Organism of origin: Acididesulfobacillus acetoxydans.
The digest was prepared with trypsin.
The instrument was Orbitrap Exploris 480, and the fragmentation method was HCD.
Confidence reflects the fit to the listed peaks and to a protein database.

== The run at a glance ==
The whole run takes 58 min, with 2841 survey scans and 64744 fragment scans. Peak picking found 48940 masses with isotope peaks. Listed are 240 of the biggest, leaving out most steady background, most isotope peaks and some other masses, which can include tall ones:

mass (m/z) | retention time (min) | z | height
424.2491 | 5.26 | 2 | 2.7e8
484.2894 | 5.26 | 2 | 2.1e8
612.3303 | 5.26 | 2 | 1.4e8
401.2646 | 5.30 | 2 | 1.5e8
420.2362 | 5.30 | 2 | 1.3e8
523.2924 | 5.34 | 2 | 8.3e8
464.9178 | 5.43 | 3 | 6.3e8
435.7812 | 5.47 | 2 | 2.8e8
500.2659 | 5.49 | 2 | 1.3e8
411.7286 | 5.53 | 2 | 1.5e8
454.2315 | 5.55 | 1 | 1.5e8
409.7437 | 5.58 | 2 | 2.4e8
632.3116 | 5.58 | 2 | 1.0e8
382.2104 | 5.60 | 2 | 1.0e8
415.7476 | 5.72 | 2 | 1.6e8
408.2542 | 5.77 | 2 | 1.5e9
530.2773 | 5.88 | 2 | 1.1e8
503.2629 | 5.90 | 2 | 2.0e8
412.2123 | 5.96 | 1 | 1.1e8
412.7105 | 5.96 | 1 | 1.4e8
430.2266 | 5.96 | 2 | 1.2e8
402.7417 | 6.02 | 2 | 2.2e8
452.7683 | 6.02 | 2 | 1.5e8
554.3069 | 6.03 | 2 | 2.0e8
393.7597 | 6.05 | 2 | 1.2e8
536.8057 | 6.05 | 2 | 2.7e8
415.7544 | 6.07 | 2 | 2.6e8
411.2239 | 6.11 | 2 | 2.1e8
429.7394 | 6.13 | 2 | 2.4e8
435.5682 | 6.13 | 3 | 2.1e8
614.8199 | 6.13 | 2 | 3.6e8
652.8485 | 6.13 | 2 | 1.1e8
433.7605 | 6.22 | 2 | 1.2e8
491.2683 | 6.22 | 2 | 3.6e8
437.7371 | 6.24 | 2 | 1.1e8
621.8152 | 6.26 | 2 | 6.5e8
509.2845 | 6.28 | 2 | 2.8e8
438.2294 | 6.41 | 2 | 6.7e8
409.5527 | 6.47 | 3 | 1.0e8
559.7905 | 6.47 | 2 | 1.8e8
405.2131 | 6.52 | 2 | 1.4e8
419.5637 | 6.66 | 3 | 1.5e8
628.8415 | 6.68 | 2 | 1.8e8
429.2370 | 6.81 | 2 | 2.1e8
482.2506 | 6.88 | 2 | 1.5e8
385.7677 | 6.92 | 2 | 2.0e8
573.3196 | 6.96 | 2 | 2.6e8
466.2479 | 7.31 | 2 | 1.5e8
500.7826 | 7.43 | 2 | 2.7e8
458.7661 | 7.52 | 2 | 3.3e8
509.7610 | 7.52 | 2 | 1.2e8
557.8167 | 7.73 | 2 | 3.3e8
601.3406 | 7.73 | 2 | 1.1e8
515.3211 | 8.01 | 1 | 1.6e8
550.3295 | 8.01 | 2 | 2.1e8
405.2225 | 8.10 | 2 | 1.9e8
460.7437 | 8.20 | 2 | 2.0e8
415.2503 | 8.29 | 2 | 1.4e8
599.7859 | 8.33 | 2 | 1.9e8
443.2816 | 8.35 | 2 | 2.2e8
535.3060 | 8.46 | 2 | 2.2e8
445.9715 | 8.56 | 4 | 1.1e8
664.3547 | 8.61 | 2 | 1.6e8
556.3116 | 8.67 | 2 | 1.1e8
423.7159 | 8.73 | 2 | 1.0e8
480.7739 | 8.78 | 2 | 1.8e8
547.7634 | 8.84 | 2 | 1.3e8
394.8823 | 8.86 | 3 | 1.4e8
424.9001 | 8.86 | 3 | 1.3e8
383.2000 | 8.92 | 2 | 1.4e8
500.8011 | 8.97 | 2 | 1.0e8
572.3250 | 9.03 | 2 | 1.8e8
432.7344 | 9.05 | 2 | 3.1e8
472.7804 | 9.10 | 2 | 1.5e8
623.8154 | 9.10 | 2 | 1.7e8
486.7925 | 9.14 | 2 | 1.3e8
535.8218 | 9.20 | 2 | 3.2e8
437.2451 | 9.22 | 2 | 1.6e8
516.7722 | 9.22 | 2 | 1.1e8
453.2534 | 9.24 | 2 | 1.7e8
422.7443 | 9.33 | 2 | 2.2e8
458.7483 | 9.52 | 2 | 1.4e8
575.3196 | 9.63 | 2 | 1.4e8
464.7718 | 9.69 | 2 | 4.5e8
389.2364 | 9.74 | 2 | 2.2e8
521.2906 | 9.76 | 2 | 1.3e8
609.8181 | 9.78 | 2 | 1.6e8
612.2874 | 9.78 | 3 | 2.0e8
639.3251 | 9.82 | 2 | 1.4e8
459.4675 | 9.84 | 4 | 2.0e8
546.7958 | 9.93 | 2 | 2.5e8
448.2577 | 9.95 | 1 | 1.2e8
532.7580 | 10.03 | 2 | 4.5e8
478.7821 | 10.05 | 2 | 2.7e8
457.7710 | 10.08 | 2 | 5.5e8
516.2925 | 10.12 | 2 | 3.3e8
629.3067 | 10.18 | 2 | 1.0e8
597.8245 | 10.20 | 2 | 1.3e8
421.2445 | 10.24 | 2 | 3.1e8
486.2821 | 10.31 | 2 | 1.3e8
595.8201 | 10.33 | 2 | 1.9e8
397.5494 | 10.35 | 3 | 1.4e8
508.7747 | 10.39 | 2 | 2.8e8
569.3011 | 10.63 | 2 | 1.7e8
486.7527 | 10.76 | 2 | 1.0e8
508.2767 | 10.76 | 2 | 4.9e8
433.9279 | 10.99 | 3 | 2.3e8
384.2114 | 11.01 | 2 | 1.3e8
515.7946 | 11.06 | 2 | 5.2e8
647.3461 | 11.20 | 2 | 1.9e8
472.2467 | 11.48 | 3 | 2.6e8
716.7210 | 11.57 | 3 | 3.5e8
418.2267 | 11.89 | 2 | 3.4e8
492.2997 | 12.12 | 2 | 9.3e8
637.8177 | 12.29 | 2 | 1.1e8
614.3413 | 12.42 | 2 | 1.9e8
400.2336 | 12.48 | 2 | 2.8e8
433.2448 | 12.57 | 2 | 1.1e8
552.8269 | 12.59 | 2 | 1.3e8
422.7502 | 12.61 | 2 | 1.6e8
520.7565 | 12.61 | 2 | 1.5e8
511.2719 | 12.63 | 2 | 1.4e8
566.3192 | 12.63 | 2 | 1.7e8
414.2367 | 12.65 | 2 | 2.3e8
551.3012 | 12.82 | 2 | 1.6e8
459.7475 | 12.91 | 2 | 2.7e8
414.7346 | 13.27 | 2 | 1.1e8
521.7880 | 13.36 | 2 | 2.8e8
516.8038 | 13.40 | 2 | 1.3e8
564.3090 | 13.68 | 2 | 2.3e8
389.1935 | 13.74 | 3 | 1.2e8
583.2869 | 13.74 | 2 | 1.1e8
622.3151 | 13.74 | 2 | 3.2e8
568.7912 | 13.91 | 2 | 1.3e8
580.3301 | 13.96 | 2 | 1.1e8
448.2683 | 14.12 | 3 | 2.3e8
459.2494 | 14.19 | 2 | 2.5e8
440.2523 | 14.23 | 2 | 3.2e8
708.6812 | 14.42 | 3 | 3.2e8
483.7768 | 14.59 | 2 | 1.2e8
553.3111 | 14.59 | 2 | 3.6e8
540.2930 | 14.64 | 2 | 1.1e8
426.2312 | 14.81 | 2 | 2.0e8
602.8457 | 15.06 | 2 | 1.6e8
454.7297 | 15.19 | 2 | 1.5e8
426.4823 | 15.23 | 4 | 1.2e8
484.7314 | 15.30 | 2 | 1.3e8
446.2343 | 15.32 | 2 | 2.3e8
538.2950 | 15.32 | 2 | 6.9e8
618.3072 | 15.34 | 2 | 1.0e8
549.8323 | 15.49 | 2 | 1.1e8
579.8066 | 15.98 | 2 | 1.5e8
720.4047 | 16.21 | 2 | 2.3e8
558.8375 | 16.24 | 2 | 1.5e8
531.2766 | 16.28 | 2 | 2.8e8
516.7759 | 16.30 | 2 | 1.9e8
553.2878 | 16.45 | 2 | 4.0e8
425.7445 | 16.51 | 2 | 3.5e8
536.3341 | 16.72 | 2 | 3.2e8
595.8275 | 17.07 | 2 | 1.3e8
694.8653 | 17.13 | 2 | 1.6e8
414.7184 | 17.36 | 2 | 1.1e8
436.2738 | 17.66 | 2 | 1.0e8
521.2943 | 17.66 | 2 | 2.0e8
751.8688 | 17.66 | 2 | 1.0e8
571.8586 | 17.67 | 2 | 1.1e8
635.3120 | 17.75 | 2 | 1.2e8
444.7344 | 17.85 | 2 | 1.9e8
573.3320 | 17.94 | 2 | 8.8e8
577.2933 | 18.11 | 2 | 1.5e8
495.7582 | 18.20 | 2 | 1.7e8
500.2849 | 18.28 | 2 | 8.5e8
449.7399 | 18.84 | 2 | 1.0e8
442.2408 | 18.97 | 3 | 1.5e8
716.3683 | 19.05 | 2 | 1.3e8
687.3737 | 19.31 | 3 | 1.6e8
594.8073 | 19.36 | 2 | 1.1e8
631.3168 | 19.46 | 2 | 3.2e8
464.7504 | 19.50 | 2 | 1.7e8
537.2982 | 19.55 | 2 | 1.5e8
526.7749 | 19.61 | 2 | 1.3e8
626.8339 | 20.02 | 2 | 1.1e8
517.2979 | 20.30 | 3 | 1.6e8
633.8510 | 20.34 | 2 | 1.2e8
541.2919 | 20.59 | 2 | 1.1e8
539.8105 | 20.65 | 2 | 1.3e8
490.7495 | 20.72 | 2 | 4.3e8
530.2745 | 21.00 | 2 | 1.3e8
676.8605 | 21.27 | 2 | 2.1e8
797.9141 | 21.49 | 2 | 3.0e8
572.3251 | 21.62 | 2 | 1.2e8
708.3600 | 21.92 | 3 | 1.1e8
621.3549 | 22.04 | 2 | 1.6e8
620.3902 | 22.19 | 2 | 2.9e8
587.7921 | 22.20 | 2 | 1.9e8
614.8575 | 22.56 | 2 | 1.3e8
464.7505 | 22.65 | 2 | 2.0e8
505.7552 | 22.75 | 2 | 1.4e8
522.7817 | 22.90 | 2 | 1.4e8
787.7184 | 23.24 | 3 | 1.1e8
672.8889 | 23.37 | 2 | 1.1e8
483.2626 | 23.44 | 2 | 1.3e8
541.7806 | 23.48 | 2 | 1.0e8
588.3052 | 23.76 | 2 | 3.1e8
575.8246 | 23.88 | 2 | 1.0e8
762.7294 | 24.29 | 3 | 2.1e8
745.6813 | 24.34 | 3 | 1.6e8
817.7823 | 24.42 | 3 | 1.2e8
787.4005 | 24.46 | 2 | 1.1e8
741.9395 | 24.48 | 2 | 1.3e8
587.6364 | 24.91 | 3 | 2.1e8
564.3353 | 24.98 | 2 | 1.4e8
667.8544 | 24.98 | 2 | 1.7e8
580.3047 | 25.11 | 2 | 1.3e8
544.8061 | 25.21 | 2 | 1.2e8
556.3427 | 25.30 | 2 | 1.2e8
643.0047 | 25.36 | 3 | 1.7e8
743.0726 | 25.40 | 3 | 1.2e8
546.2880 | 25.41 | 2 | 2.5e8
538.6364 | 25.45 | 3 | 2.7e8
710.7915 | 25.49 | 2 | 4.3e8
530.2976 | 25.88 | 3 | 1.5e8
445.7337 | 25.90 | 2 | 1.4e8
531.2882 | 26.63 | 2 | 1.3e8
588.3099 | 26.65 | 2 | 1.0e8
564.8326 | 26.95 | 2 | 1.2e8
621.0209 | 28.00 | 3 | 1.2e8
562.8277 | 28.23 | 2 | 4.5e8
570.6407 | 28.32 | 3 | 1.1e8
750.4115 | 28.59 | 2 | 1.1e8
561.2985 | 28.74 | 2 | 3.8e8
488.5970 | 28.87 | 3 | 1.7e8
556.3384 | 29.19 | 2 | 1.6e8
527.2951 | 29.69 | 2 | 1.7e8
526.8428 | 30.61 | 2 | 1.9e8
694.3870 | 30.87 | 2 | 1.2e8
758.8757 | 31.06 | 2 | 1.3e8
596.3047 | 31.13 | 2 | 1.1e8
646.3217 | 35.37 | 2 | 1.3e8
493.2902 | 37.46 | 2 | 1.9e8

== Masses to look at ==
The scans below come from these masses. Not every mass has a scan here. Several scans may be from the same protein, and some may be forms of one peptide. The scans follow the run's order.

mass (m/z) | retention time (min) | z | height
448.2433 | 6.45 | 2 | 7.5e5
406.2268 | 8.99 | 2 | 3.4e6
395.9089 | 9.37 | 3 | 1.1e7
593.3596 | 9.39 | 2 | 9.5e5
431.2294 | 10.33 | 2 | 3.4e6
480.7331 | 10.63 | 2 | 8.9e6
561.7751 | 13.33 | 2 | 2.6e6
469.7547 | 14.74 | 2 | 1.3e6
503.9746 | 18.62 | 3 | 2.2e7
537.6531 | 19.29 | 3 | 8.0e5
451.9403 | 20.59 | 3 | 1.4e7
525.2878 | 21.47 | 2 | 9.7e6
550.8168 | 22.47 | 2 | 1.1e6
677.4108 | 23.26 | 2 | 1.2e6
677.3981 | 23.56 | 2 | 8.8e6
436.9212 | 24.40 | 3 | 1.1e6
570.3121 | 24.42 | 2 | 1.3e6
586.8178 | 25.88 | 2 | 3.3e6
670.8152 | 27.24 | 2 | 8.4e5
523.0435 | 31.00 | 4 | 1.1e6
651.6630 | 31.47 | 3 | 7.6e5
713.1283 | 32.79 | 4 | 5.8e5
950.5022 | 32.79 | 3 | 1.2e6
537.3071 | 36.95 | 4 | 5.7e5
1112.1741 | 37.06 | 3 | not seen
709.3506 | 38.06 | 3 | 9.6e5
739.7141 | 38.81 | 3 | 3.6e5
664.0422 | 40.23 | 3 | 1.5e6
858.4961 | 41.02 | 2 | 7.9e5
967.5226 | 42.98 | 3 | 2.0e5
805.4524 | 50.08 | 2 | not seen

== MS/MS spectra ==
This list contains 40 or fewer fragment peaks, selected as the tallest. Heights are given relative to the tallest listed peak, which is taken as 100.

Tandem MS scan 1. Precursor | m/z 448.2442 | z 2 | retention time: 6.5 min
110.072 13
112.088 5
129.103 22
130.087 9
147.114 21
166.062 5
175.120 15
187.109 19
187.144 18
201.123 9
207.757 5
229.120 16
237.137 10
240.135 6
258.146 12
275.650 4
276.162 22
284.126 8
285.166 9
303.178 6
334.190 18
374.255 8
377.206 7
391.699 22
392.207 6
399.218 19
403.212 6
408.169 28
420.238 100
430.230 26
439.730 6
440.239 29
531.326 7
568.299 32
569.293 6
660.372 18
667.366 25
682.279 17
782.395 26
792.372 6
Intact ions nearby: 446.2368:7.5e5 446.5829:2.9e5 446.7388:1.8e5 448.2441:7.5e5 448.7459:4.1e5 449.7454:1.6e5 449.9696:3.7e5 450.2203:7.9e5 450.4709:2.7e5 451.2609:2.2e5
Best candidate: LDVQHQR
Confidence: 0.99
Protein: Spore germination YpeB (DEACI_0389, A0A8S0WE16)
Fragment annotation: 110.07 = imm. H | 112.09 = imm. R-17 | 175.12 = y1 | 201.12 = a2 | 229.12 = b2 | 285.17 = y2-18 | 303.18 = y2 | 334.19 = y5(2+) | 391.70 = y6(2+) | 439.73 = precursor-17(2+) | 440.24 = y3 | 568.30 = y4 | 667.37 = y5 | 782.40 = y6

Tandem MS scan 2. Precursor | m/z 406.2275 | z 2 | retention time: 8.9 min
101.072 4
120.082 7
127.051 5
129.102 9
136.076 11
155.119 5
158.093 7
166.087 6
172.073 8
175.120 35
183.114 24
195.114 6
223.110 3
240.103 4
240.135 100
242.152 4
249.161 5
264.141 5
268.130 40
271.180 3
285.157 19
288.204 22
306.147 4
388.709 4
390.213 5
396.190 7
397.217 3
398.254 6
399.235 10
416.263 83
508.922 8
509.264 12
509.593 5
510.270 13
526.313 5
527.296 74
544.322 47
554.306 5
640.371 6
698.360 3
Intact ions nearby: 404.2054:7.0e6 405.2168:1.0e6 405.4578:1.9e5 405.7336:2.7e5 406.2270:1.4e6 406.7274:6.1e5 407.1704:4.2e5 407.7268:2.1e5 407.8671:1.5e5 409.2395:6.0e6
Best candidate: LGDIHTR
Confidence: 0.70
Close rivals: IGDLHTR, 0.20
Leucine and isoleucine cannot be told apart here.
Protein: Spore germination YpeB (DEACI_0389, A0A8S0WE16)
Fragment annotation (first sequence): 158.09 = y1-17 | 175.12 = y1 | 268.13 = b3-18 | 397.22 = precursor-18(2+) | 526.31 = y4 | 698.36 = y6

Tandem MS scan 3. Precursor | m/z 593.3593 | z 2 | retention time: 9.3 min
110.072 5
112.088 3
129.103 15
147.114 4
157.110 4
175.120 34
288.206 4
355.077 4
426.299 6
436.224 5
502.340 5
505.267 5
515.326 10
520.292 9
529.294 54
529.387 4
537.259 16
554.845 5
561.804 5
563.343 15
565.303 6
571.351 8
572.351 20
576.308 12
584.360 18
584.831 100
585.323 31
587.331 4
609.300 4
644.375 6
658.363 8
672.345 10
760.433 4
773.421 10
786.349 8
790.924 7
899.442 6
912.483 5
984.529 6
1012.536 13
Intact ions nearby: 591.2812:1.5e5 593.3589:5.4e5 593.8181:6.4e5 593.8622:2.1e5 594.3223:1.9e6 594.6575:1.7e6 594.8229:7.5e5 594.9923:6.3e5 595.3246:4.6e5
Best candidate: LRREETLIR
Confidence: 0.90
Protein: RNA-binding protein KhpB (khpB, A0A8S0W1S5)
Fragment annotation: 112.09 = imm. R-17 | 157.11 = y1-18 | 175.12 = y1 | 288.21 = y2 | 426.30 = b3 | 502.34 = y4 | 584.36 = precursor-18(2+) | 760.43 = y6

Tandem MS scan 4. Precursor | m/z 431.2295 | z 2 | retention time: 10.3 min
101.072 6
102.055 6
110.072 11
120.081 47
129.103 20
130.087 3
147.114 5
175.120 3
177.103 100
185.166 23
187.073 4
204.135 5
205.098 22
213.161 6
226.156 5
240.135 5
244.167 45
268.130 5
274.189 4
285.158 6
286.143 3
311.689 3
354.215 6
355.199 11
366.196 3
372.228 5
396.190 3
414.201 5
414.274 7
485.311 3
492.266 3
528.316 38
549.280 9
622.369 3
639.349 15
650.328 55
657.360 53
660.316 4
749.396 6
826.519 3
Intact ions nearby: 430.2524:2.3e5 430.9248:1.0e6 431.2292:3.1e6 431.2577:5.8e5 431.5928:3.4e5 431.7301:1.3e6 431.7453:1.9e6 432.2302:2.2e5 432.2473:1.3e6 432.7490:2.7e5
Best candidate: GFEGVQPK
Confidence: 0.99
Protein: FemABX peptidyl transferase family profile (DEACI_0382, A0A8S0Y1P3)
Fragment annotation: 101.07 = imm. Q | 102.06 = imm. E | 120.08 = imm. F | 129.10 = y1-18 | 130.09 = y1-17 | 147.11 = y1 | 177.10 = a2 | 187.07 = int(EG) | 205.10 = b2 | 226.16 = y2-18 | 244.17 = y2 | 268.13 = int(EGV-18) | 285.16 = int(GVQ) | 286.14 = int(EGV) | 354.22 = y3-18 | 355.20 = y3-17 | 372.23 = y3 | 414.20 = int(EGVQ) | 528.32 = y5 | 639.35 = y6-18 | 657.36 = y6

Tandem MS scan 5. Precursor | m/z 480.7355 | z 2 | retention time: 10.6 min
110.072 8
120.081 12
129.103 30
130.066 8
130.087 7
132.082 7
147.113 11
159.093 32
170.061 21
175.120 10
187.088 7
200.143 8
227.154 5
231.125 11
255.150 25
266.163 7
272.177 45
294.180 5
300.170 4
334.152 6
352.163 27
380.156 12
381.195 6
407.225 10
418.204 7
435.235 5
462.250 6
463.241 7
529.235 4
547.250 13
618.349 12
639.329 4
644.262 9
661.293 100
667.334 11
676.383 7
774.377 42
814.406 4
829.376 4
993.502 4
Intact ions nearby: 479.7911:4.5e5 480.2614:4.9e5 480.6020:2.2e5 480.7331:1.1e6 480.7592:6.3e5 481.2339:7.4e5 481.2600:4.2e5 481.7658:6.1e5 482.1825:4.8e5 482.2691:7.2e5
Best candidate: WINENER
Confidence: 0.99
Protein: FemABX peptidyl transferase family profile (DEACI_0382, A0A8S0Y1P3)
Fragment annotation: 159.09 = imm. W | 175.12 = y1 | 272.18 = a2 | 300.17 = b2 | 418.20 = y3 | 529.24 = y4-18 | 547.25 = y4 | 644.26 = y5-17 | 661.29 = y5 | 774.38 = y6

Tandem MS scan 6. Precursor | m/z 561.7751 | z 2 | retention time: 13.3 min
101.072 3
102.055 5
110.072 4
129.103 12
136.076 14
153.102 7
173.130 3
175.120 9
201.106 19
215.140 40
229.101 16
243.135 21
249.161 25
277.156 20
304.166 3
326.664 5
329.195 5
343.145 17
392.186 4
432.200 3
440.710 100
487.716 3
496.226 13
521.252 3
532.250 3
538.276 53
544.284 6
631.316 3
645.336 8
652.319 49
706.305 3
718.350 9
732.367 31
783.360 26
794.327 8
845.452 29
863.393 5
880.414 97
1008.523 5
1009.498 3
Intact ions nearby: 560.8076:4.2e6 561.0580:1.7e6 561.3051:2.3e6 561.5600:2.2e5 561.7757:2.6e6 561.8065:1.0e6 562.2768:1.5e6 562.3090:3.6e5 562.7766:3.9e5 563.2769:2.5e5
Best candidate: LEPMNPHER
Confidence: 0.99
Protein: RNA-binding protein KhpB (khpB, A0A8S0W1S5)
Fragment annotation: 102.06 = imm. E | 110.07 = imm. H | 175.12 = y1 | 201.11 = int(PM-28) | 215.14 = a2 | 229.10 = int(PM) | 243.14 = b2 | 304.17 = y2 | 326.66 = y5(2+) | 343.15 = int(PMN) | 392.19 = y6(2+) | 432.20 = y7-17(2+) | 440.71 = y7(2+) | 496.23 = y8-18(2+) | 521.25 = y4-17 | 538.28 = y4 | 652.32 = y5 | 706.31 = int(PMNPHE) | 783.36 = y6 | 863.39 = y7-17 | 880.41 = y7

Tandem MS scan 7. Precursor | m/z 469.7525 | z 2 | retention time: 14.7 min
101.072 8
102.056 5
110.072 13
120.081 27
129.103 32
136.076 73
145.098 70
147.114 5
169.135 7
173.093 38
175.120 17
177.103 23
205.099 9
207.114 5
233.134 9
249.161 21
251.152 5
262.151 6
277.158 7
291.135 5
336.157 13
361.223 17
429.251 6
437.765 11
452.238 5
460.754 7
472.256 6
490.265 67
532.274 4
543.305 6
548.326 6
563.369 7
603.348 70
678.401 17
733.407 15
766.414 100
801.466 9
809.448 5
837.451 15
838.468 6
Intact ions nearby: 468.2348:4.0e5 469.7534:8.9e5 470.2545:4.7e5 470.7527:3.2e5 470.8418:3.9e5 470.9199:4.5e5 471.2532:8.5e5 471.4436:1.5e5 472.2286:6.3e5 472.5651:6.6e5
Best candidate: TAYLEVSR
Confidence: 0.99
Protein: Spore germination YpeB (DEACI_0389, A0A8S0WE16)
Fragment annotation: 102.06 = imm. E | 136.08 = imm. Y | 145.10 = a2 | 173.09 = b2 | 175.12 = y1 | 249.16 = int(YL-28) | 262.15 = y2 | 277.16 = int(YL) | 336.16 = b3 | 361.22 = y3 | 472.26 = y4-18 | 490.27 = y4 | 603.35 = y5 | 766.41 = y6 | 837.45 = y7

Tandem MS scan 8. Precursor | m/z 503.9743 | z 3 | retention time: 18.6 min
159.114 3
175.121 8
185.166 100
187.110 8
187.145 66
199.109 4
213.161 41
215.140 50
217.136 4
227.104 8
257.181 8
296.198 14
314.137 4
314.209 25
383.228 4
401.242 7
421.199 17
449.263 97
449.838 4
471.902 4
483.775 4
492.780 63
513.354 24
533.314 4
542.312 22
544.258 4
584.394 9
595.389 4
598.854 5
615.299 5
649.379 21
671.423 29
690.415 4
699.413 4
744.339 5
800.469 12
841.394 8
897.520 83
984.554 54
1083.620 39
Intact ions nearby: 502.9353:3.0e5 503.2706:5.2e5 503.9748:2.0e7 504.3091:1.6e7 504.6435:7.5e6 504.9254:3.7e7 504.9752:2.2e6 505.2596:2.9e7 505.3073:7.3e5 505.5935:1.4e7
Best candidate: IVTIVSPESAPIKR
Confidence: 0.99
Protein: Putative regulatory protein DEACI_0134 (DEACI_0134, A0A8S0WQS7)
Fragment annotation: 159.11 = int(VS-28) | 175.12 = y1 | 185.17 = a2 | 187.11 = int(VS) | 187.15 = int(TI-28) | 199.11 = int(PE-28) | 213.16 = b2 | 215.14 = int(TI) | 227.10 = int(PE) | 257.18 = y4(2+) | 296.20 = b3-18 | 314.14 = int(SPE) | 314.21 = b3 | 401.24 = int(TIVS) | 449.26 = y8(2+) | 483.78 = y9-18(2+) | 492.78 = y9(2+) | 513.35 = y4 | 533.31 = y10-18(2+) | 542.31 = y10(2+) | 584.39 = y5 | 595.39 = b6-18 | 598.85 = y11(2+) | 649.38 = y12(2+) | 671.42 = y6 | 800.47 = y7 | 897.52 = y8 | 984.55 = y9 | 1083.62 = y10
Looks chimeric with: VPFVASAPEAMHEK (3+), giving 544.26 = y4 | 615.30 = y5 | 744.34 = y6 | 841.39 = y7

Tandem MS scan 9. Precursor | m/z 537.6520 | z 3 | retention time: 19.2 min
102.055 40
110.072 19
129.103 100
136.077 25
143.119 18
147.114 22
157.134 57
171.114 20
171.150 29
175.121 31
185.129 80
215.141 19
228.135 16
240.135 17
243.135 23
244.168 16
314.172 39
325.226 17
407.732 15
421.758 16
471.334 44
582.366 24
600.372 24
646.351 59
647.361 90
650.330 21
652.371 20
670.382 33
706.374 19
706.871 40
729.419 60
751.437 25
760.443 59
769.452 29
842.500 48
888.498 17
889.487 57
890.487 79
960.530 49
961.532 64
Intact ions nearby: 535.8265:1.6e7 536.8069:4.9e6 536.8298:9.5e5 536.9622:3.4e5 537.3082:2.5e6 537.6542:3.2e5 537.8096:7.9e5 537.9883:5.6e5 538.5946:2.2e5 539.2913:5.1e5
Best candidate: EKAVIEVLEEPVKK
Confidence: 0.90
Protein: RNA-binding protein KhpB (khpB, A0A8S0W1S5)
Fragment annotation: 102.06 = a1 | 129.10 = y1-18 | 147.11 = y1 | 240.14 = b2-18 | 325.23 = int(PVK) | 421.76 = y7(2+) | 471.33 = y4 | 582.37 = y5-18 | 600.37 = y5 | 652.37 = b6-18 | 670.38 = b6 | 729.42 = y6 | 751.44 = b7-18 | 769.45 = b7 | 842.50 = y7

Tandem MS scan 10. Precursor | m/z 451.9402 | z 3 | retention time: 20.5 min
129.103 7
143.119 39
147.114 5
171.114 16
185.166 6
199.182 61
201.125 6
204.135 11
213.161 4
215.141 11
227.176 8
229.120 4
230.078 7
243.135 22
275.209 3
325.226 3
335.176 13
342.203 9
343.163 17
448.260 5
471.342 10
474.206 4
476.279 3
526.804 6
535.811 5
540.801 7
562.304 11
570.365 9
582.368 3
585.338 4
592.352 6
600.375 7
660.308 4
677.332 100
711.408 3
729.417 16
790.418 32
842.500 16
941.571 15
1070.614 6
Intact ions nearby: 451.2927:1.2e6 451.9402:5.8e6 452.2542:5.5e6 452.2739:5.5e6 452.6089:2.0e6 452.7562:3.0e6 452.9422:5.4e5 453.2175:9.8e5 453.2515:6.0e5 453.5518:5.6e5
Against scan 9, the neutral mass is about 257.14 Da lighter. Recurring here: that scan's y1, y5, y6 and y7.
Best candidate: AVIEVLEEPVKK
Confidence: 0.99
Protein: RNA-binding protein KhpB (khpB, A0A8S0W1S5)
Fragment annotation: 129.10 = y1-18 | 143.12 = a2 | 147.11 = y1 | 171.11 = b2 | 275.21 = y2 | 325.23 = int(PVK) | 526.80 = y9-18(2+) | 535.81 = y9(2+) | 582.37 = y5-18 | 592.35 = y10(2+) | 600.38 = y5 | 711.41 = y6-18 | 729.42 = y6 | 842.50 = y7 | 941.57 = y8 | 1070.61 = y9
Looks chimeric with: LIDNLMGK (2+), giving 204.14 = y2 | 227.18 = b2 | 335.18 = y3 | 342.20 = b3 | 448.26 = y4 | 562.30 = y5 | 677.33 = y6 | 790.42 = y7

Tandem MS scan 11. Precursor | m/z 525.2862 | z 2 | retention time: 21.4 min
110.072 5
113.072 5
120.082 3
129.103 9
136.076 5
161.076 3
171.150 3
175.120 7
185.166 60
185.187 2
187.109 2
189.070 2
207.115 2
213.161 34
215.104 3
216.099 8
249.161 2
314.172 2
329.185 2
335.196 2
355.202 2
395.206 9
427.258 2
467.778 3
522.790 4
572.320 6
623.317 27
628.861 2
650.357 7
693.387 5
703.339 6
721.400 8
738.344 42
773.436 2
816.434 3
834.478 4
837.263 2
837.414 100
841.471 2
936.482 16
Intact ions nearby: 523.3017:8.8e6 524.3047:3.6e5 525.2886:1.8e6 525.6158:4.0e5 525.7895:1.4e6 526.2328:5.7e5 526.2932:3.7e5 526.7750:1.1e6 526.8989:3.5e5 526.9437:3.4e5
Best candidate: IVVDVEGYR
Confidence: 0.90
Protein: RNA-binding protein KhpB (khpB, A0A8S0W1S5)
Fragment annotation: 136.08 = imm. Y | 175.12 = y1 | 185.17 = a2 | 187.11 = int(VD-28) | 213.16 = b2 | 215.10 = int(VD) | 314.17 = int(VVD) | 395.21 = y3 | 427.26 = b4 | 623.32 = y5 | 738.34 = y6 | 837.41 = y7 | 936.48 = y8

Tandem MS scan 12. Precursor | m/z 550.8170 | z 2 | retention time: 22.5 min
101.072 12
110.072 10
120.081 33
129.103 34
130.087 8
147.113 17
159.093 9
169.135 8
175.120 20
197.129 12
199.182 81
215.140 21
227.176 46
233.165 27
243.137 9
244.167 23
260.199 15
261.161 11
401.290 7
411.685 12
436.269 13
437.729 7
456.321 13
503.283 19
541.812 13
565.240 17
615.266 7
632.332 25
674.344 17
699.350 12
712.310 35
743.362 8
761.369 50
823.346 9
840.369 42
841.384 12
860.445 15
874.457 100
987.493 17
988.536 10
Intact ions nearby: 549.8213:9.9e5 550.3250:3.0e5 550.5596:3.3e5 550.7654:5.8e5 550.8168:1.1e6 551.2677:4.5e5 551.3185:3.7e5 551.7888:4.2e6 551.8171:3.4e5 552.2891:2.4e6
Best candidate: LLLEEGGEIK
Confidence: 0.99
Protein: FemABX peptidyl transferase family profile (DEACI_0382, A0A8S0Y1P3)
Fragment annotation: 129.10 = y1-18 | 130.09 = y1-17 | 147.11 = y1 | 199.18 = a2 | 227.18 = b2 | 243.14 = y5-18(2+) | 260.20 = y2 | 437.73 = y8(2+) | 503.28 = y5 | 541.81 = precursor-18(2+) | 632.33 = y6 | 743.36 = y7-18 | 761.37 = y7 | 874.46 = y8

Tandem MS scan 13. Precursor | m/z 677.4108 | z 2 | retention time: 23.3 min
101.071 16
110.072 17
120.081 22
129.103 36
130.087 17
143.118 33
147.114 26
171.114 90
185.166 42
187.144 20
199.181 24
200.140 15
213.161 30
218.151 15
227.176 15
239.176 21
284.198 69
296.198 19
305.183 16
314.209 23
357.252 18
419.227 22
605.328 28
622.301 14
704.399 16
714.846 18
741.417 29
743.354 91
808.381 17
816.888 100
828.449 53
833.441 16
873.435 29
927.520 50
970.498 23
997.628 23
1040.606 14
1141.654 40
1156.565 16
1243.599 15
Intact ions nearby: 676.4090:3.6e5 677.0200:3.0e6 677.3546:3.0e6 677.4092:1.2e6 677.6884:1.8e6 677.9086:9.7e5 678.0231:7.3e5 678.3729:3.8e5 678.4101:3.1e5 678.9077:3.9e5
Compared with scan 8, the neutral mass is about 156.09 Da lighter. The peaks in common include that scan's b2 and b3. Moved by the same mass: scan 8's y4 to 357.25 (y3 here), y8 to 741.42 (y7 here), y9 to 828.45 (y8 here), y10 to 927.52 (y9 here).
Best candidate: IVTIVSPESAPIK
Confidence: 0.99
Protein: Putative regulatory protein DEACI_0134 (DEACI_0134, A0A8S0WQS7)
Fragment annotation: 129.10 = y1-18 | 130.09 = y1-17 | 147.11 = y1 | 185.17 = a2 | 213.16 = b2 | 296.20 = b3-18 | 314.21 = b3 | 357.25 = y3 | 741.42 = y7 | 828.45 = y8 | 927.52 = y9 | 1040.61 = y10 | 1141.65 = y11
Looks chimeric with: VALLFGGQSGEHEVSVNSAK (3+), giving 171.11 = b2 | 218.15 = y2 | 284.20 = b3 | 305.18 = y3 | 419.23 = y4 | 605.33 = y6 | 704.40 = y7 | 833.44 = y8 | 970.50 = y9 | 1156.57 = y11 | 1243.60 = y12

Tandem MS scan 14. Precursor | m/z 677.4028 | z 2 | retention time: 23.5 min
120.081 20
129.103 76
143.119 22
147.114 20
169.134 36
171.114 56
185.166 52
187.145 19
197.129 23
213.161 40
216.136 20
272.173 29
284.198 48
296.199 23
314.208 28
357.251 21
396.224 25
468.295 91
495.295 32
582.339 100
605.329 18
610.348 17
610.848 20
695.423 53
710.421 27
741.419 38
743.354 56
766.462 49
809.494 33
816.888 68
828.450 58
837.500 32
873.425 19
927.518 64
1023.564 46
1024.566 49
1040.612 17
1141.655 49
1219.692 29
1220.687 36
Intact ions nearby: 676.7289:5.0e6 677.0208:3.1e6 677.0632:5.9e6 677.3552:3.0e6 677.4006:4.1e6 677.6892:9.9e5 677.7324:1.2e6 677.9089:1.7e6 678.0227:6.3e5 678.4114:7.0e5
The same precursor as scan 13 and at about the same time. Recurring here: scan 13's b3, y1, y3, y7, y8, y9, y10 and y11.
Best candidate: IVTIVSPESAPIK
Confidence: 0.99
Protein: Putative regulatory protein DEACI_0134 (DEACI_0134, A0A8S0WQS7)
Fragment annotation: 129.10 = y1-18 | 147.11 = y1 | 185.17 = a2 | 213.16 = b2 | 296.20 = b3-18 | 314.21 = b3 | 357.25 = y3 | 741.42 = y7 | 828.45 = y8 | 927.52 = y9 | 1040.61 = y10 | 1141.66 = y11
Looks chimeric with: VSKPGLQVPVGEAAINPVPR (3+), giving 272.17 = y2 | 468.30 = y4 | 582.34 = y5 | 695.42 = y6 | 710.42 = b7 | 766.46 = y7 | 809.49 = b8 | 837.50 = y8 | 1023.56 = y10 | 1219.69 = y12

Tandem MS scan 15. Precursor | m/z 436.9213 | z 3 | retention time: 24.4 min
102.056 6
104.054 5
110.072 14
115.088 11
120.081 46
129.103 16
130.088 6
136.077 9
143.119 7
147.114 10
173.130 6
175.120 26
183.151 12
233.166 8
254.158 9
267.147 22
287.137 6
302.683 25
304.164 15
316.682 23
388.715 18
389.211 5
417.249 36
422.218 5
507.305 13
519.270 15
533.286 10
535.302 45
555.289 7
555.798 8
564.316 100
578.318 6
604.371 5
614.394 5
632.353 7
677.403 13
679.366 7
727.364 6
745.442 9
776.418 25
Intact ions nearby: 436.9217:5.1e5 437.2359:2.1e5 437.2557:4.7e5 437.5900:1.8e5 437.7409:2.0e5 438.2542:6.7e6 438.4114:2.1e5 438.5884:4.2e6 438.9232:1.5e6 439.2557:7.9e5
Best candidate: GIAHGVPIFIER
Confidence: 0.99
Protein: 4-aminobutyrate aminotransferase (DEACI_1736, A0A8S0W9G4)
Fragment annotation: 102.06 = imm. E | 110.07 = imm. H | 120.08 = imm. F | 143.12 = a2 | 175.12 = y1 | 287.14 = y2-17 | 304.16 = y2 | 316.68 = b7(2+) | 417.25 = y3 | 507.31 = a6 | 535.30 = b6 | 564.32 = y4 | 632.35 = b7 | 677.40 = y5 | 745.44 = b8

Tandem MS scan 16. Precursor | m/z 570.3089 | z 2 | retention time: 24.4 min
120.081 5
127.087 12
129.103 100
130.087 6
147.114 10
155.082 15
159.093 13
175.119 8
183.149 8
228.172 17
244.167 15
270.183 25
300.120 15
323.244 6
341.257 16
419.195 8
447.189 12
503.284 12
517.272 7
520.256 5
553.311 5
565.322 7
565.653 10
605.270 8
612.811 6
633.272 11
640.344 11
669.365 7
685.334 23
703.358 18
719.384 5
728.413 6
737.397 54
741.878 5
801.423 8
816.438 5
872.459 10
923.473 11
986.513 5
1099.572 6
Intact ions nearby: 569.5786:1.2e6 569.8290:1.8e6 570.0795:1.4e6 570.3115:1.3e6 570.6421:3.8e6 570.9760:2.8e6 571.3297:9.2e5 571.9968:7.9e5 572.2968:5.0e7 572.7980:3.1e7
Best candidate: GPLAAYTFTAK
Confidence: 0.90
Protein: Spore germination YpeB (DEACI_0389, A0A8S0WE16)
Fragment annotation: 120.08 = imm. F | 127.09 = a2 | 129.10 = y1-18 | 130.09 = y1-17 | 147.11 = y1 | 155.08 = b2 | 801.42 = y7 | 872.46 = y8
Looks chimeric with: VKLPSDFWPHGEVAK (3+), giving 228.17 = b2 | 341.26 = b3 | 503.28 = y5 | 640.34 = y6 | 737.40 = y7 | 923.47 = y8

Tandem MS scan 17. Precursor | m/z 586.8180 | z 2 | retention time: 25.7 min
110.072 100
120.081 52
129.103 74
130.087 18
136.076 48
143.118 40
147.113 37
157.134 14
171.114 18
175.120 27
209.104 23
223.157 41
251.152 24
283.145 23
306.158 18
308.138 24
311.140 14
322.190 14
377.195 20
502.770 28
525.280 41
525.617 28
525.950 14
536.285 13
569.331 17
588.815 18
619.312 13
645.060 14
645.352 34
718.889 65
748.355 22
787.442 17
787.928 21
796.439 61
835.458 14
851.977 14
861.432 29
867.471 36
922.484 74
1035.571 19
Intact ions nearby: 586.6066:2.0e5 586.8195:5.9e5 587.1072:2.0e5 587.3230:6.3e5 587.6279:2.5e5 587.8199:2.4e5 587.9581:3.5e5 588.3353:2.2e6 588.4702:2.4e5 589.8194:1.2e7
Best candidate: HISLWPYTR
Confidence: 0.99
Protein: PF14315 domain protein (DEACI_1704, A0A8S0X6K4)
Fragment annotation: 110.07 = imm. H | 136.08 = imm. Y | 175.12 = y1 | 223.16 = a2 | 251.15 = b2 | 536.29 = y4 | 835.46 = y6 | 922.48 = y7 | 1035.57 = y8

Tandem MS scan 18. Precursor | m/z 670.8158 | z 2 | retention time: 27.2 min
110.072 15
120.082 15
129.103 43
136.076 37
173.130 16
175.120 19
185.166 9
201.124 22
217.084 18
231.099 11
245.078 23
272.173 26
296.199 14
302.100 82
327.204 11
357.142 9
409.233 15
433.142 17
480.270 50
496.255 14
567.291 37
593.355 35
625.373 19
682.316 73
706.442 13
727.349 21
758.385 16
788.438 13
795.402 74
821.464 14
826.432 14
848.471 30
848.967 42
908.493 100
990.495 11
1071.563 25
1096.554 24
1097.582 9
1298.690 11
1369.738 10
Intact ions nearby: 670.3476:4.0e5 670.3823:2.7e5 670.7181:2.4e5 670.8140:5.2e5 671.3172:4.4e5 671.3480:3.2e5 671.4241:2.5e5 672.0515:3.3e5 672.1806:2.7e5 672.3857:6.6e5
Best candidate: DEGMLIDATYGR
Confidence: 0.99
Protein: Putative regulatory protein DEACI_0134 (DEACI_0134, A0A8S0WQS7)
Fragment annotation: 136.08 = imm. Y | 175.12 = y1 | 217.08 = a2 | 245.08 = b2 | 302.10 = b3 | 433.14 = b4 | 496.26 = y4 | 567.29 = y5 | 682.32 = y6 | 795.40 = y7 | 908.49 = y8 | 1096.55 = y10
Looks chimeric with: LSIPTKANLYSDLIAHPR (3+), giving 201.12 = b2 | 272.17 = y2 | 409.23 = y3 | 480.27 = y4 | 593.36 = y5 | 706.44 = y6 | 821.46 = y7 | 1071.56 = y9 | 1298.69 = y11 | 1369.74 = y12

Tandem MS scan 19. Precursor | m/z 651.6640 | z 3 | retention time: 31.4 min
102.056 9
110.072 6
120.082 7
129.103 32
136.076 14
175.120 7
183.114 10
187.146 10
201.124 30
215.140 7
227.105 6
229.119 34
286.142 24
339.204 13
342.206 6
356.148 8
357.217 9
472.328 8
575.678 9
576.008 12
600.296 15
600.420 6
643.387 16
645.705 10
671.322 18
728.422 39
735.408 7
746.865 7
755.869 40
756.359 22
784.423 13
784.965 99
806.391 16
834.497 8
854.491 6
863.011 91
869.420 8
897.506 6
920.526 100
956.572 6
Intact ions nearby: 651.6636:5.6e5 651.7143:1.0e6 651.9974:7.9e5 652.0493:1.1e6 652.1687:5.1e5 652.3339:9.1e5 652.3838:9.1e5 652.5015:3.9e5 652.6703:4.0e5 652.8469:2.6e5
Best candidate: LDITPEEEELLAGMHQK
Confidence: 0.90
Protein: FemABX peptidyl transferase family profile (DEACI_0382, A0A8S0Y1P3)
Fragment annotation: 102.06 = imm. E | 110.07 = imm. H | 129.10 = y1-18 | 201.12 = a2 | 229.12 = b2 | 342.21 = b3 | 356.15 = int(PEE) | 600.30 = y5 | 671.32 = y6 | 746.87 = y13-18(2+) | 755.87 = y13(2+) | 784.42 = y7 | 806.39 = y14(2+) | 897.51 = y8

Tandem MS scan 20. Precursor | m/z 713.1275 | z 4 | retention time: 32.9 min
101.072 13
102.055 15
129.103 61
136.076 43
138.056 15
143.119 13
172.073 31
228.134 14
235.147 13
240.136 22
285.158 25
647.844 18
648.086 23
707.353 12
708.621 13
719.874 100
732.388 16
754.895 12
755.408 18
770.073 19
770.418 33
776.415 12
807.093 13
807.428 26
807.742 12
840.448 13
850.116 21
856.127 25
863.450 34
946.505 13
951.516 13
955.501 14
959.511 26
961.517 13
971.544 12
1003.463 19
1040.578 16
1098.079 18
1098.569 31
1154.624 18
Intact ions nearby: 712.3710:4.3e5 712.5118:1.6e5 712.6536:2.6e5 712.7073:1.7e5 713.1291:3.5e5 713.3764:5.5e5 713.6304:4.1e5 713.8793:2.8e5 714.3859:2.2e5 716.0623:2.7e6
Best candidate: NGLEQLDASLEKLPPLKYQGEYSTR
Confidence: 0.90
Protein: Spore germination YpeB (DEACI_0389, A0A8S0WE16)
Fragment annotation: 101.07 = imm. Q | 102.06 = imm. E | 136.08 = imm. Y | 172.07 = b2 | 285.16 = b3 | 708.62 = precursor-18(4+) | 719.87 = y12(2+) | 732.39 = b20(3+) | 754.90 = b14(2+) | 770.07 = y20(3+) | 776.42 = y13(2+) | 840.45 = y14(2+) | 961.52 = y16(2+) | 1003.46 = y8 | 1098.08 = b20(2+) | 1154.62 = y20(2+)

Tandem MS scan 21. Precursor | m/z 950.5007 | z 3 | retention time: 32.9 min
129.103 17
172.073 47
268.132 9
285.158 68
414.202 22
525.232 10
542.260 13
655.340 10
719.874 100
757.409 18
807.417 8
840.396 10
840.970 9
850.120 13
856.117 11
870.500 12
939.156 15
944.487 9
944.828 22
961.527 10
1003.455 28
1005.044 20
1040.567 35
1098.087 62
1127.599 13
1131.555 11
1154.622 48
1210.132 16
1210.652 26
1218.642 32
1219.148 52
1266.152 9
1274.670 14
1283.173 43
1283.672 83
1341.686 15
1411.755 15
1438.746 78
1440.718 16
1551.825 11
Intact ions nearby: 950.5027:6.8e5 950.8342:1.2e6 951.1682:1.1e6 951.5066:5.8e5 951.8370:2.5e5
The same neutral mass as scan 20, in a different charge state and at about the same time. Shared peaks include that scan's b2, b3, b20(2+), y8, y12(2+), y16(2+) and y20(2+).
Best candidate: NGLEQLDASLEKLPPLKYQGEYSTR
Confidence: 0.99
Protein: Spore germination YpeB (DEACI_0389, A0A8S0WE16)
Fragment annotation: 172.07 = b2 | 268.13 = b3-17 | 285.16 = b3 | 414.20 = b4 | 525.23 = b5-17 | 542.26 = b5 | 655.34 = b6 | 719.87 = y12(2+) | 840.40 = y7 | 944.83 = precursor-17(3+) | 961.53 = y16(2+) | 1003.46 = y8 | 1005.04 = y17(2+) | 1040.57 = y18(2+) | 1098.09 = b20(2+) | 1131.56 = y9 | 1154.62 = y20(2+) | 1210.13 = y21-17(2+) | 1218.64 = y21(2+) | 1219.15 = y21(2+) isotope | 1274.67 = y22-17(2+) | 1283.17 = y22(2+) | 1283.67 = y22(2+) isotope | 1341.69 = y11 | 1411.76 = b13 | 1438.75 = y12 | 1551.83 = y13

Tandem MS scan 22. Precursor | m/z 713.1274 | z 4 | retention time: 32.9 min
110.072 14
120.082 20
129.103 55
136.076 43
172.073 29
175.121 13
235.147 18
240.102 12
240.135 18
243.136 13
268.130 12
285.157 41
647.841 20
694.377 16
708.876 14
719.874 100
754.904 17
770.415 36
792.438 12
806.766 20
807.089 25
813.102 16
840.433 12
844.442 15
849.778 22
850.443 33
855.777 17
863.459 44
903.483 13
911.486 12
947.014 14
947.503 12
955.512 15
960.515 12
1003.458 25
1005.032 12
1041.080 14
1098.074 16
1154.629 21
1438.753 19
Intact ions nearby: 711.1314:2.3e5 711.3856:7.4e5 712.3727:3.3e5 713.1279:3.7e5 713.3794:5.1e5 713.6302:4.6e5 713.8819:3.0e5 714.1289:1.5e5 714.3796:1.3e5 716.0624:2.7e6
The same neutral mass as scan 21, in a different charge state and at about the same time. The peaks in common include that scan's b2, b3, b20(2+), y8, y12, y12(2+), y17(2+) and y20(2+).
Best candidate: NGLEQLDASLEKLPPLKYQGEYSTR
Confidence: 0.90
Protein: Spore germination YpeB (DEACI_0389, A0A8S0WE16)
Fragment annotation: 136.08 = imm. Y | 172.07 = b2 | 175.12 = y1 | 243.14 = int(LE) | 268.13 = b3-17 | 285.16 = b3 | 708.88 = precursor-17(4+) | 719.87 = y12(2+) | 754.90 = b14(2+) | 855.78 = y22(3+) | 1003.46 = y8 | 1005.03 = y17(2+) | 1098.07 = b20(2+) | 1154.63 = y20(2+) | 1438.75 = y12

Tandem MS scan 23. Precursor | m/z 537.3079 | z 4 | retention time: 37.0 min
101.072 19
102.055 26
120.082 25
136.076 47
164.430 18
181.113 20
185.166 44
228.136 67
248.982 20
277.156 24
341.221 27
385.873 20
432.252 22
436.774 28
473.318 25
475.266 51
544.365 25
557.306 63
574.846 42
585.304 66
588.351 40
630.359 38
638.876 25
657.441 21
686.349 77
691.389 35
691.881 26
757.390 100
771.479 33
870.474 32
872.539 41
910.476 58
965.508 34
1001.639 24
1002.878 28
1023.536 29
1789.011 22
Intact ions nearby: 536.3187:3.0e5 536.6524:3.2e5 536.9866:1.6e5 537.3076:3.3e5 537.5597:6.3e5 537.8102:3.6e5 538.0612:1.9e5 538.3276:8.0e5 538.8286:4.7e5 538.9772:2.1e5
Best candidate: RGETLEALQYLTNLAVAKR
Confidence: 0.99
Protein: RNA-binding protein KhpB (khpB, A0A8S0W1S5)
Fragment annotation: 101.07 = imm. Q | 102.06 = imm. E | 136.08 = imm. Y | 228.14 = int(NL) | 277.16 = int(YL) | 436.77 = y8(2+) | 473.32 = y4 | 544.37 = y5 | 557.31 = b5 | 574.85 = y10(2+) | 630.36 = y11-17(2+) | 638.88 = y11(2+) | 657.44 = y6 | 686.35 = b6 | 757.39 = b7 | 771.48 = y7 | 870.47 = b8 | 872.54 = y8

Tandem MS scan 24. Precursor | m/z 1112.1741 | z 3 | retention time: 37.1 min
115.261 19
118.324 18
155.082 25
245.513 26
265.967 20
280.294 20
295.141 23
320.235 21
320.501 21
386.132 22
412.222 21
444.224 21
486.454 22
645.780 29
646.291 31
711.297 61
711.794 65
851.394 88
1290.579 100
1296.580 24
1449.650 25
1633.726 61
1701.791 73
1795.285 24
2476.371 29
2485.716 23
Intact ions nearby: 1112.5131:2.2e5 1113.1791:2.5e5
Best candidate: AGESAYHQEFWDLVPGVSAPGSEEEMDQIR
Confidence: 0.60
Close rivals: none of these, 0.40
Protein: PF14315 domain protein (DEACI_1704, A0A8S0X6K4), if the peptide is right
Fragment annotation: 155.08 = int(PG) | 412.22 = int(PGVSA) | 645.78 = y11(2+) | 711.30 = b12(2+) | 711.79 = b12(2+) isotope | 851.39 = y16(2+) | 1290.58 = y11 | 1633.73 = b14 | 1701.79 = y16

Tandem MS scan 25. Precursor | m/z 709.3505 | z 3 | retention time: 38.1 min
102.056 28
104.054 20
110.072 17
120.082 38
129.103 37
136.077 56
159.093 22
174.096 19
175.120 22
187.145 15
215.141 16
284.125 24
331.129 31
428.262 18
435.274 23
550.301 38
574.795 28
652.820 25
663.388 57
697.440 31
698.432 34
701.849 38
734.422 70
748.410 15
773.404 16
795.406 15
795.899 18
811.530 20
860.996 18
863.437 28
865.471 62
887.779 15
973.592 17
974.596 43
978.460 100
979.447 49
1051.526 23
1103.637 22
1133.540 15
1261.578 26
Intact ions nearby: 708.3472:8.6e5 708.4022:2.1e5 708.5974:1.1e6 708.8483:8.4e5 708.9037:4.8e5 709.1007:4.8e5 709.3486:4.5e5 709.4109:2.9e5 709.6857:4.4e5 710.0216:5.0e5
Best candidate: VRISYEDDPGEMALDFIR
Confidence: 0.99
Protein: RNA-binding protein KhpB (khpB, A0A8S0W1S5)
Fragment annotation: 102.06 = imm. E | 104.05 = imm. M | 120.08 = imm. F | 136.08 = imm. Y | 175.12 = y1 | 284.13 = int(PGE) | 435.27 = y3 | 550.30 = y4 | 574.80 = y10(2+) | 663.39 = y5 | 734.42 = y6 | 748.41 = b6 | 863.44 = b7 | 865.47 = y7 | 978.46 = b8 | 1051.53 = y9 | 1261.58 = b11
Looks chimeric with: TGGDIYIGIVGPVR (2+), giving 331.13 = b4 | 428.26 = y4 | 697.44 = y7 | 973.59 = y9

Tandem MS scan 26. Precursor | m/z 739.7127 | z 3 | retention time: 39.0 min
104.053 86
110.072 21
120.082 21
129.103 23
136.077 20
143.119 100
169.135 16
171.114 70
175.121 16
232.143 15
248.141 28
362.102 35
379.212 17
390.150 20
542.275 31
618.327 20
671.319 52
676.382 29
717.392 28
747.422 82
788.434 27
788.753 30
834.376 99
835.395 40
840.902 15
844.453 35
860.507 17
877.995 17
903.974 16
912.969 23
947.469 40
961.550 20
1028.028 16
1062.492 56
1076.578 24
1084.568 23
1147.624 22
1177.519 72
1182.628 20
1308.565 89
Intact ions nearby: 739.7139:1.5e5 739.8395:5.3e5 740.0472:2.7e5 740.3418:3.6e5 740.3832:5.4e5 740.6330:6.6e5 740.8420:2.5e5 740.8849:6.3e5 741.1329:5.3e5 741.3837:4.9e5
Best candidate: YVLQHPAEFVNMAVQDLSR
Confidence: 0.60
Close rivals: none of these, 0.40
Protein: Sugar isomerase (SIS) (DEACI_1992, A0A8S0XCB1), if the peptide is right
Fragment annotation: 104.05 = imm. M | 110.07 = imm. H | 120.08 = imm. F | 136.08 = imm. Y | 175.12 = y1 | 618.33 = y5 | 717.39 = y6 | 788.43 = y7
Looks chimeric with: AVMDDLYEYFGR (2+), giving 171.11 = b2 | 379.21 = y3 | 542.28 = y4 | 671.32 = y5 | 834.38 = y6 | 1062.49 = y8 | 1177.52 = y9 | 1308.57 = y10

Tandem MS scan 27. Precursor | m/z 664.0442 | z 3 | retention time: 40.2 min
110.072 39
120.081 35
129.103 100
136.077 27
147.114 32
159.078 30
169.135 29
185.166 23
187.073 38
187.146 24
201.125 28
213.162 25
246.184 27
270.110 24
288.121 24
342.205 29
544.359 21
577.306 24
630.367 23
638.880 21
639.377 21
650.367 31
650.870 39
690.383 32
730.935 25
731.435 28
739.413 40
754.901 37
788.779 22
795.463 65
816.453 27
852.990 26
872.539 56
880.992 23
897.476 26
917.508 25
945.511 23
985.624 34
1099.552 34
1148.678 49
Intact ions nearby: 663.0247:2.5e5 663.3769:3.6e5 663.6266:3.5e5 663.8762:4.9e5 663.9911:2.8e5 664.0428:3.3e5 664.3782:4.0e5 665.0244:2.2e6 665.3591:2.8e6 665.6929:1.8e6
Relative to scan 23, the neutral mass is about 156.09 Da lighter. Recurring here: that scan's y5, y8 and y11(2+).
Best candidate: GETLEALQYLTNLAVAKR
Confidence: 0.99
Protein: RNA-binding protein KhpB (khpB, A0A8S0W1S5)
Fragment annotation: 136.08 = imm. Y | 159.08 = a2 | 187.07 = b2 | 270.11 = b3-18 | 288.12 = b3 | 544.36 = y5 | 630.37 = y11-17(2+) | 638.88 = y11(2+) | 639.38 = y11(2+) isotope | 730.94 = y13(2+) | 731.44 = y13(2+) isotope | 795.46 = y14(2+) | 872.54 = y8 | 985.62 = y9 | 1148.68 = y10

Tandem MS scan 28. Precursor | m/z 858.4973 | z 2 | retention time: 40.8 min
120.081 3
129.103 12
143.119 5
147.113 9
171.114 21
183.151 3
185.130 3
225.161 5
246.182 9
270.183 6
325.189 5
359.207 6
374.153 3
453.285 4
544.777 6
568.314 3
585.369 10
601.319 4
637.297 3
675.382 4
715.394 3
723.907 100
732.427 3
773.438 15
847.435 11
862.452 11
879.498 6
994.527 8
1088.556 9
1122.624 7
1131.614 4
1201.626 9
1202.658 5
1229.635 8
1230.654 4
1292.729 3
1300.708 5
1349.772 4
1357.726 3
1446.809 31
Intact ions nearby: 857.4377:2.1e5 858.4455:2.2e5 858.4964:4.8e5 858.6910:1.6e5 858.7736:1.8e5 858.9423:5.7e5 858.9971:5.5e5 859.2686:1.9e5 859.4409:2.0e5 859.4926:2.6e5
Best candidate: none found

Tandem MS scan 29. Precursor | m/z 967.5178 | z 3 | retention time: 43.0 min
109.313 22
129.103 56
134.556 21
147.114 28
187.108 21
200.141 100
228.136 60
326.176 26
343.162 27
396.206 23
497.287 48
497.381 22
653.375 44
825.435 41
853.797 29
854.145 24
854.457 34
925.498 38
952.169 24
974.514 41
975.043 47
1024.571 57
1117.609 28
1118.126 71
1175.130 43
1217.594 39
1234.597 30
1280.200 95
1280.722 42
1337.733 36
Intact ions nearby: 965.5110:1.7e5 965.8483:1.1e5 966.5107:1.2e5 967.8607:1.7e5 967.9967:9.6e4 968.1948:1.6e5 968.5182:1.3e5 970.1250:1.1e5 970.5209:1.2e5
Best candidate: no peptide assigned

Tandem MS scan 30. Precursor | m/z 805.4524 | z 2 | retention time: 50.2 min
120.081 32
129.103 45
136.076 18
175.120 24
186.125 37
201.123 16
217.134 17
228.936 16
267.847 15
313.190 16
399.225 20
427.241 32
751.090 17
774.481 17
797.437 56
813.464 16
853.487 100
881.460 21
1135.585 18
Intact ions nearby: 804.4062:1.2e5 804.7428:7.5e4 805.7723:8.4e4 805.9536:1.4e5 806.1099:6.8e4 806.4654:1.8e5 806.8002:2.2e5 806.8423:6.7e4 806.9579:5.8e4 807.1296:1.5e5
Best candidate: unidentified

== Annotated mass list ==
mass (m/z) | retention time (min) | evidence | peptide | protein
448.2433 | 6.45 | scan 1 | LDVQHQR | Spore germination YpeB (A0A8S0WE16)
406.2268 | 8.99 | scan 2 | LGDIHTR (I or L uncertain) | Spore germination YpeB (A0A8S0WE16)
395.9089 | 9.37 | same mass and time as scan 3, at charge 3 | LRREETLIR | khpB
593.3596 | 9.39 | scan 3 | LRREETLIR | khpB
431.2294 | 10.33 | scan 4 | GFEGVQPK | FemABX peptidyl transferase family profile (A0A8S0Y1P3)
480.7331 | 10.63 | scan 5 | WINENER | FemABX peptidyl transferase family profile (A0A8S0Y1P3)
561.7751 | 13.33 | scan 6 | LEPMNPHER | khpB
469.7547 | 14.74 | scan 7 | TAYLEVSR | Spore germination YpeB (A0A8S0WE16)
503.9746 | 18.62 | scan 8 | IVTIVSPESAPIKR | Putative regulatory protein DEACI_0134 (A0A8S0WQS7)
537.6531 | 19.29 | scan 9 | EKAVIEVLEEPVKK | khpB
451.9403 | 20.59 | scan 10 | AVIEVLEEPVKK | khpB
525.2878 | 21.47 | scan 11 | IVVDVEGYR | khpB
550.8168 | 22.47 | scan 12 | LLLEEGGEIK | FemABX peptidyl transferase family profile (A0A8S0Y1P3)
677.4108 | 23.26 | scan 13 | IVTIVSPESAPIK | Putative regulatory protein DEACI_0134 (A0A8S0WQS7)
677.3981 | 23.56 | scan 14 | IVTIVSPESAPIK | Putative regulatory protein DEACI_0134 (A0A8S0WQS7)
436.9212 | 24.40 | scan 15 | GIAHGVPIFIER | 4-aminobutyrate aminotransferase (A0A8S0W9G4)
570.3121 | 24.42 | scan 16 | GPLAAYTFTAK | Spore germination YpeB (A0A8S0WE16)
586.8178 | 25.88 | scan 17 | HISLWPYTR | PF14315 domain protein (A0A8S0X6K4)
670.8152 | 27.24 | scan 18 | DEGMLIDATYGR | Putative regulatory protein DEACI_0134 (A0A8S0WQS7)
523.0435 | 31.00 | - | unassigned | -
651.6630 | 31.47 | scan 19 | LDITPEEEELLAGMHQK | FemABX peptidyl transferase family profile (A0A8S0Y1P3)
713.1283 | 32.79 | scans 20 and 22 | NGLEQLDASLEKLPPLKYQGEYSTR | Spore germination YpeB (A0A8S0WE16)
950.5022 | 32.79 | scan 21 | NGLEQLDASLEKLPPLKYQGEYSTR | Spore germination YpeB (A0A8S0WE16)
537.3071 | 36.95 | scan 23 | RGETLEALQYLTNLAVAKR | khpB
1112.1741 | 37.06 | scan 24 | AGESAYHQEFWDLVPGVSAPGSEEEMDQIR (uncertain) | PF14315 domain protein (A0A8S0X6K4), if the peptide is right
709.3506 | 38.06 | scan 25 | VRISYEDDPGEMALDFIR | khpB
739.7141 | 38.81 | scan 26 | YVLQHPAEFVNMAVQDLSR (uncertain) | Sugar isomerase (SIS) (A0A8S0XCB1), if the peptide is right
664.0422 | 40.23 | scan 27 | GETLEALQYLTNLAVAKR | khpB
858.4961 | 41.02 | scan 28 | unassigned | -
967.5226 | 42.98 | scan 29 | unassigned | -
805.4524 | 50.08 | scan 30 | unassigned | -

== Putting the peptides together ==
- Scans 1, 2, 7, 16, 20, 21 and 22: 5 peptides of Spore germination YpeB (DEACI_0389, A0A8S0WE16). These scans cover residues 38-44, 135-141, 199-223 and 267-285 of its 459 residues.
- Scans 3, 6, 9, 10, 11, 23, 25 and 27: 8 peptides of RNA-binding protein KhpB (khpB, A0A8S0W1S5). These scans cover residues 27-40, 53-70, 107-125, 132-149 and 167-175 of its 211 residues.
- Scans 4, 5, 12 and 19: 4 peptides of FemABX peptidyl transferase family profile (DEACI_0382, A0A8S0Y1P3). These scans cover residues 7-13, 48-57, 140-147 and 152-168 of its 382 residues.
- Scans 8, 13, 14 and 18: 3 peptides of Putative regulatory protein DEACI_0134 (DEACI_0134, A0A8S0WQS7). These scans cover residues 19-32 and 39-50 of its 91 residues.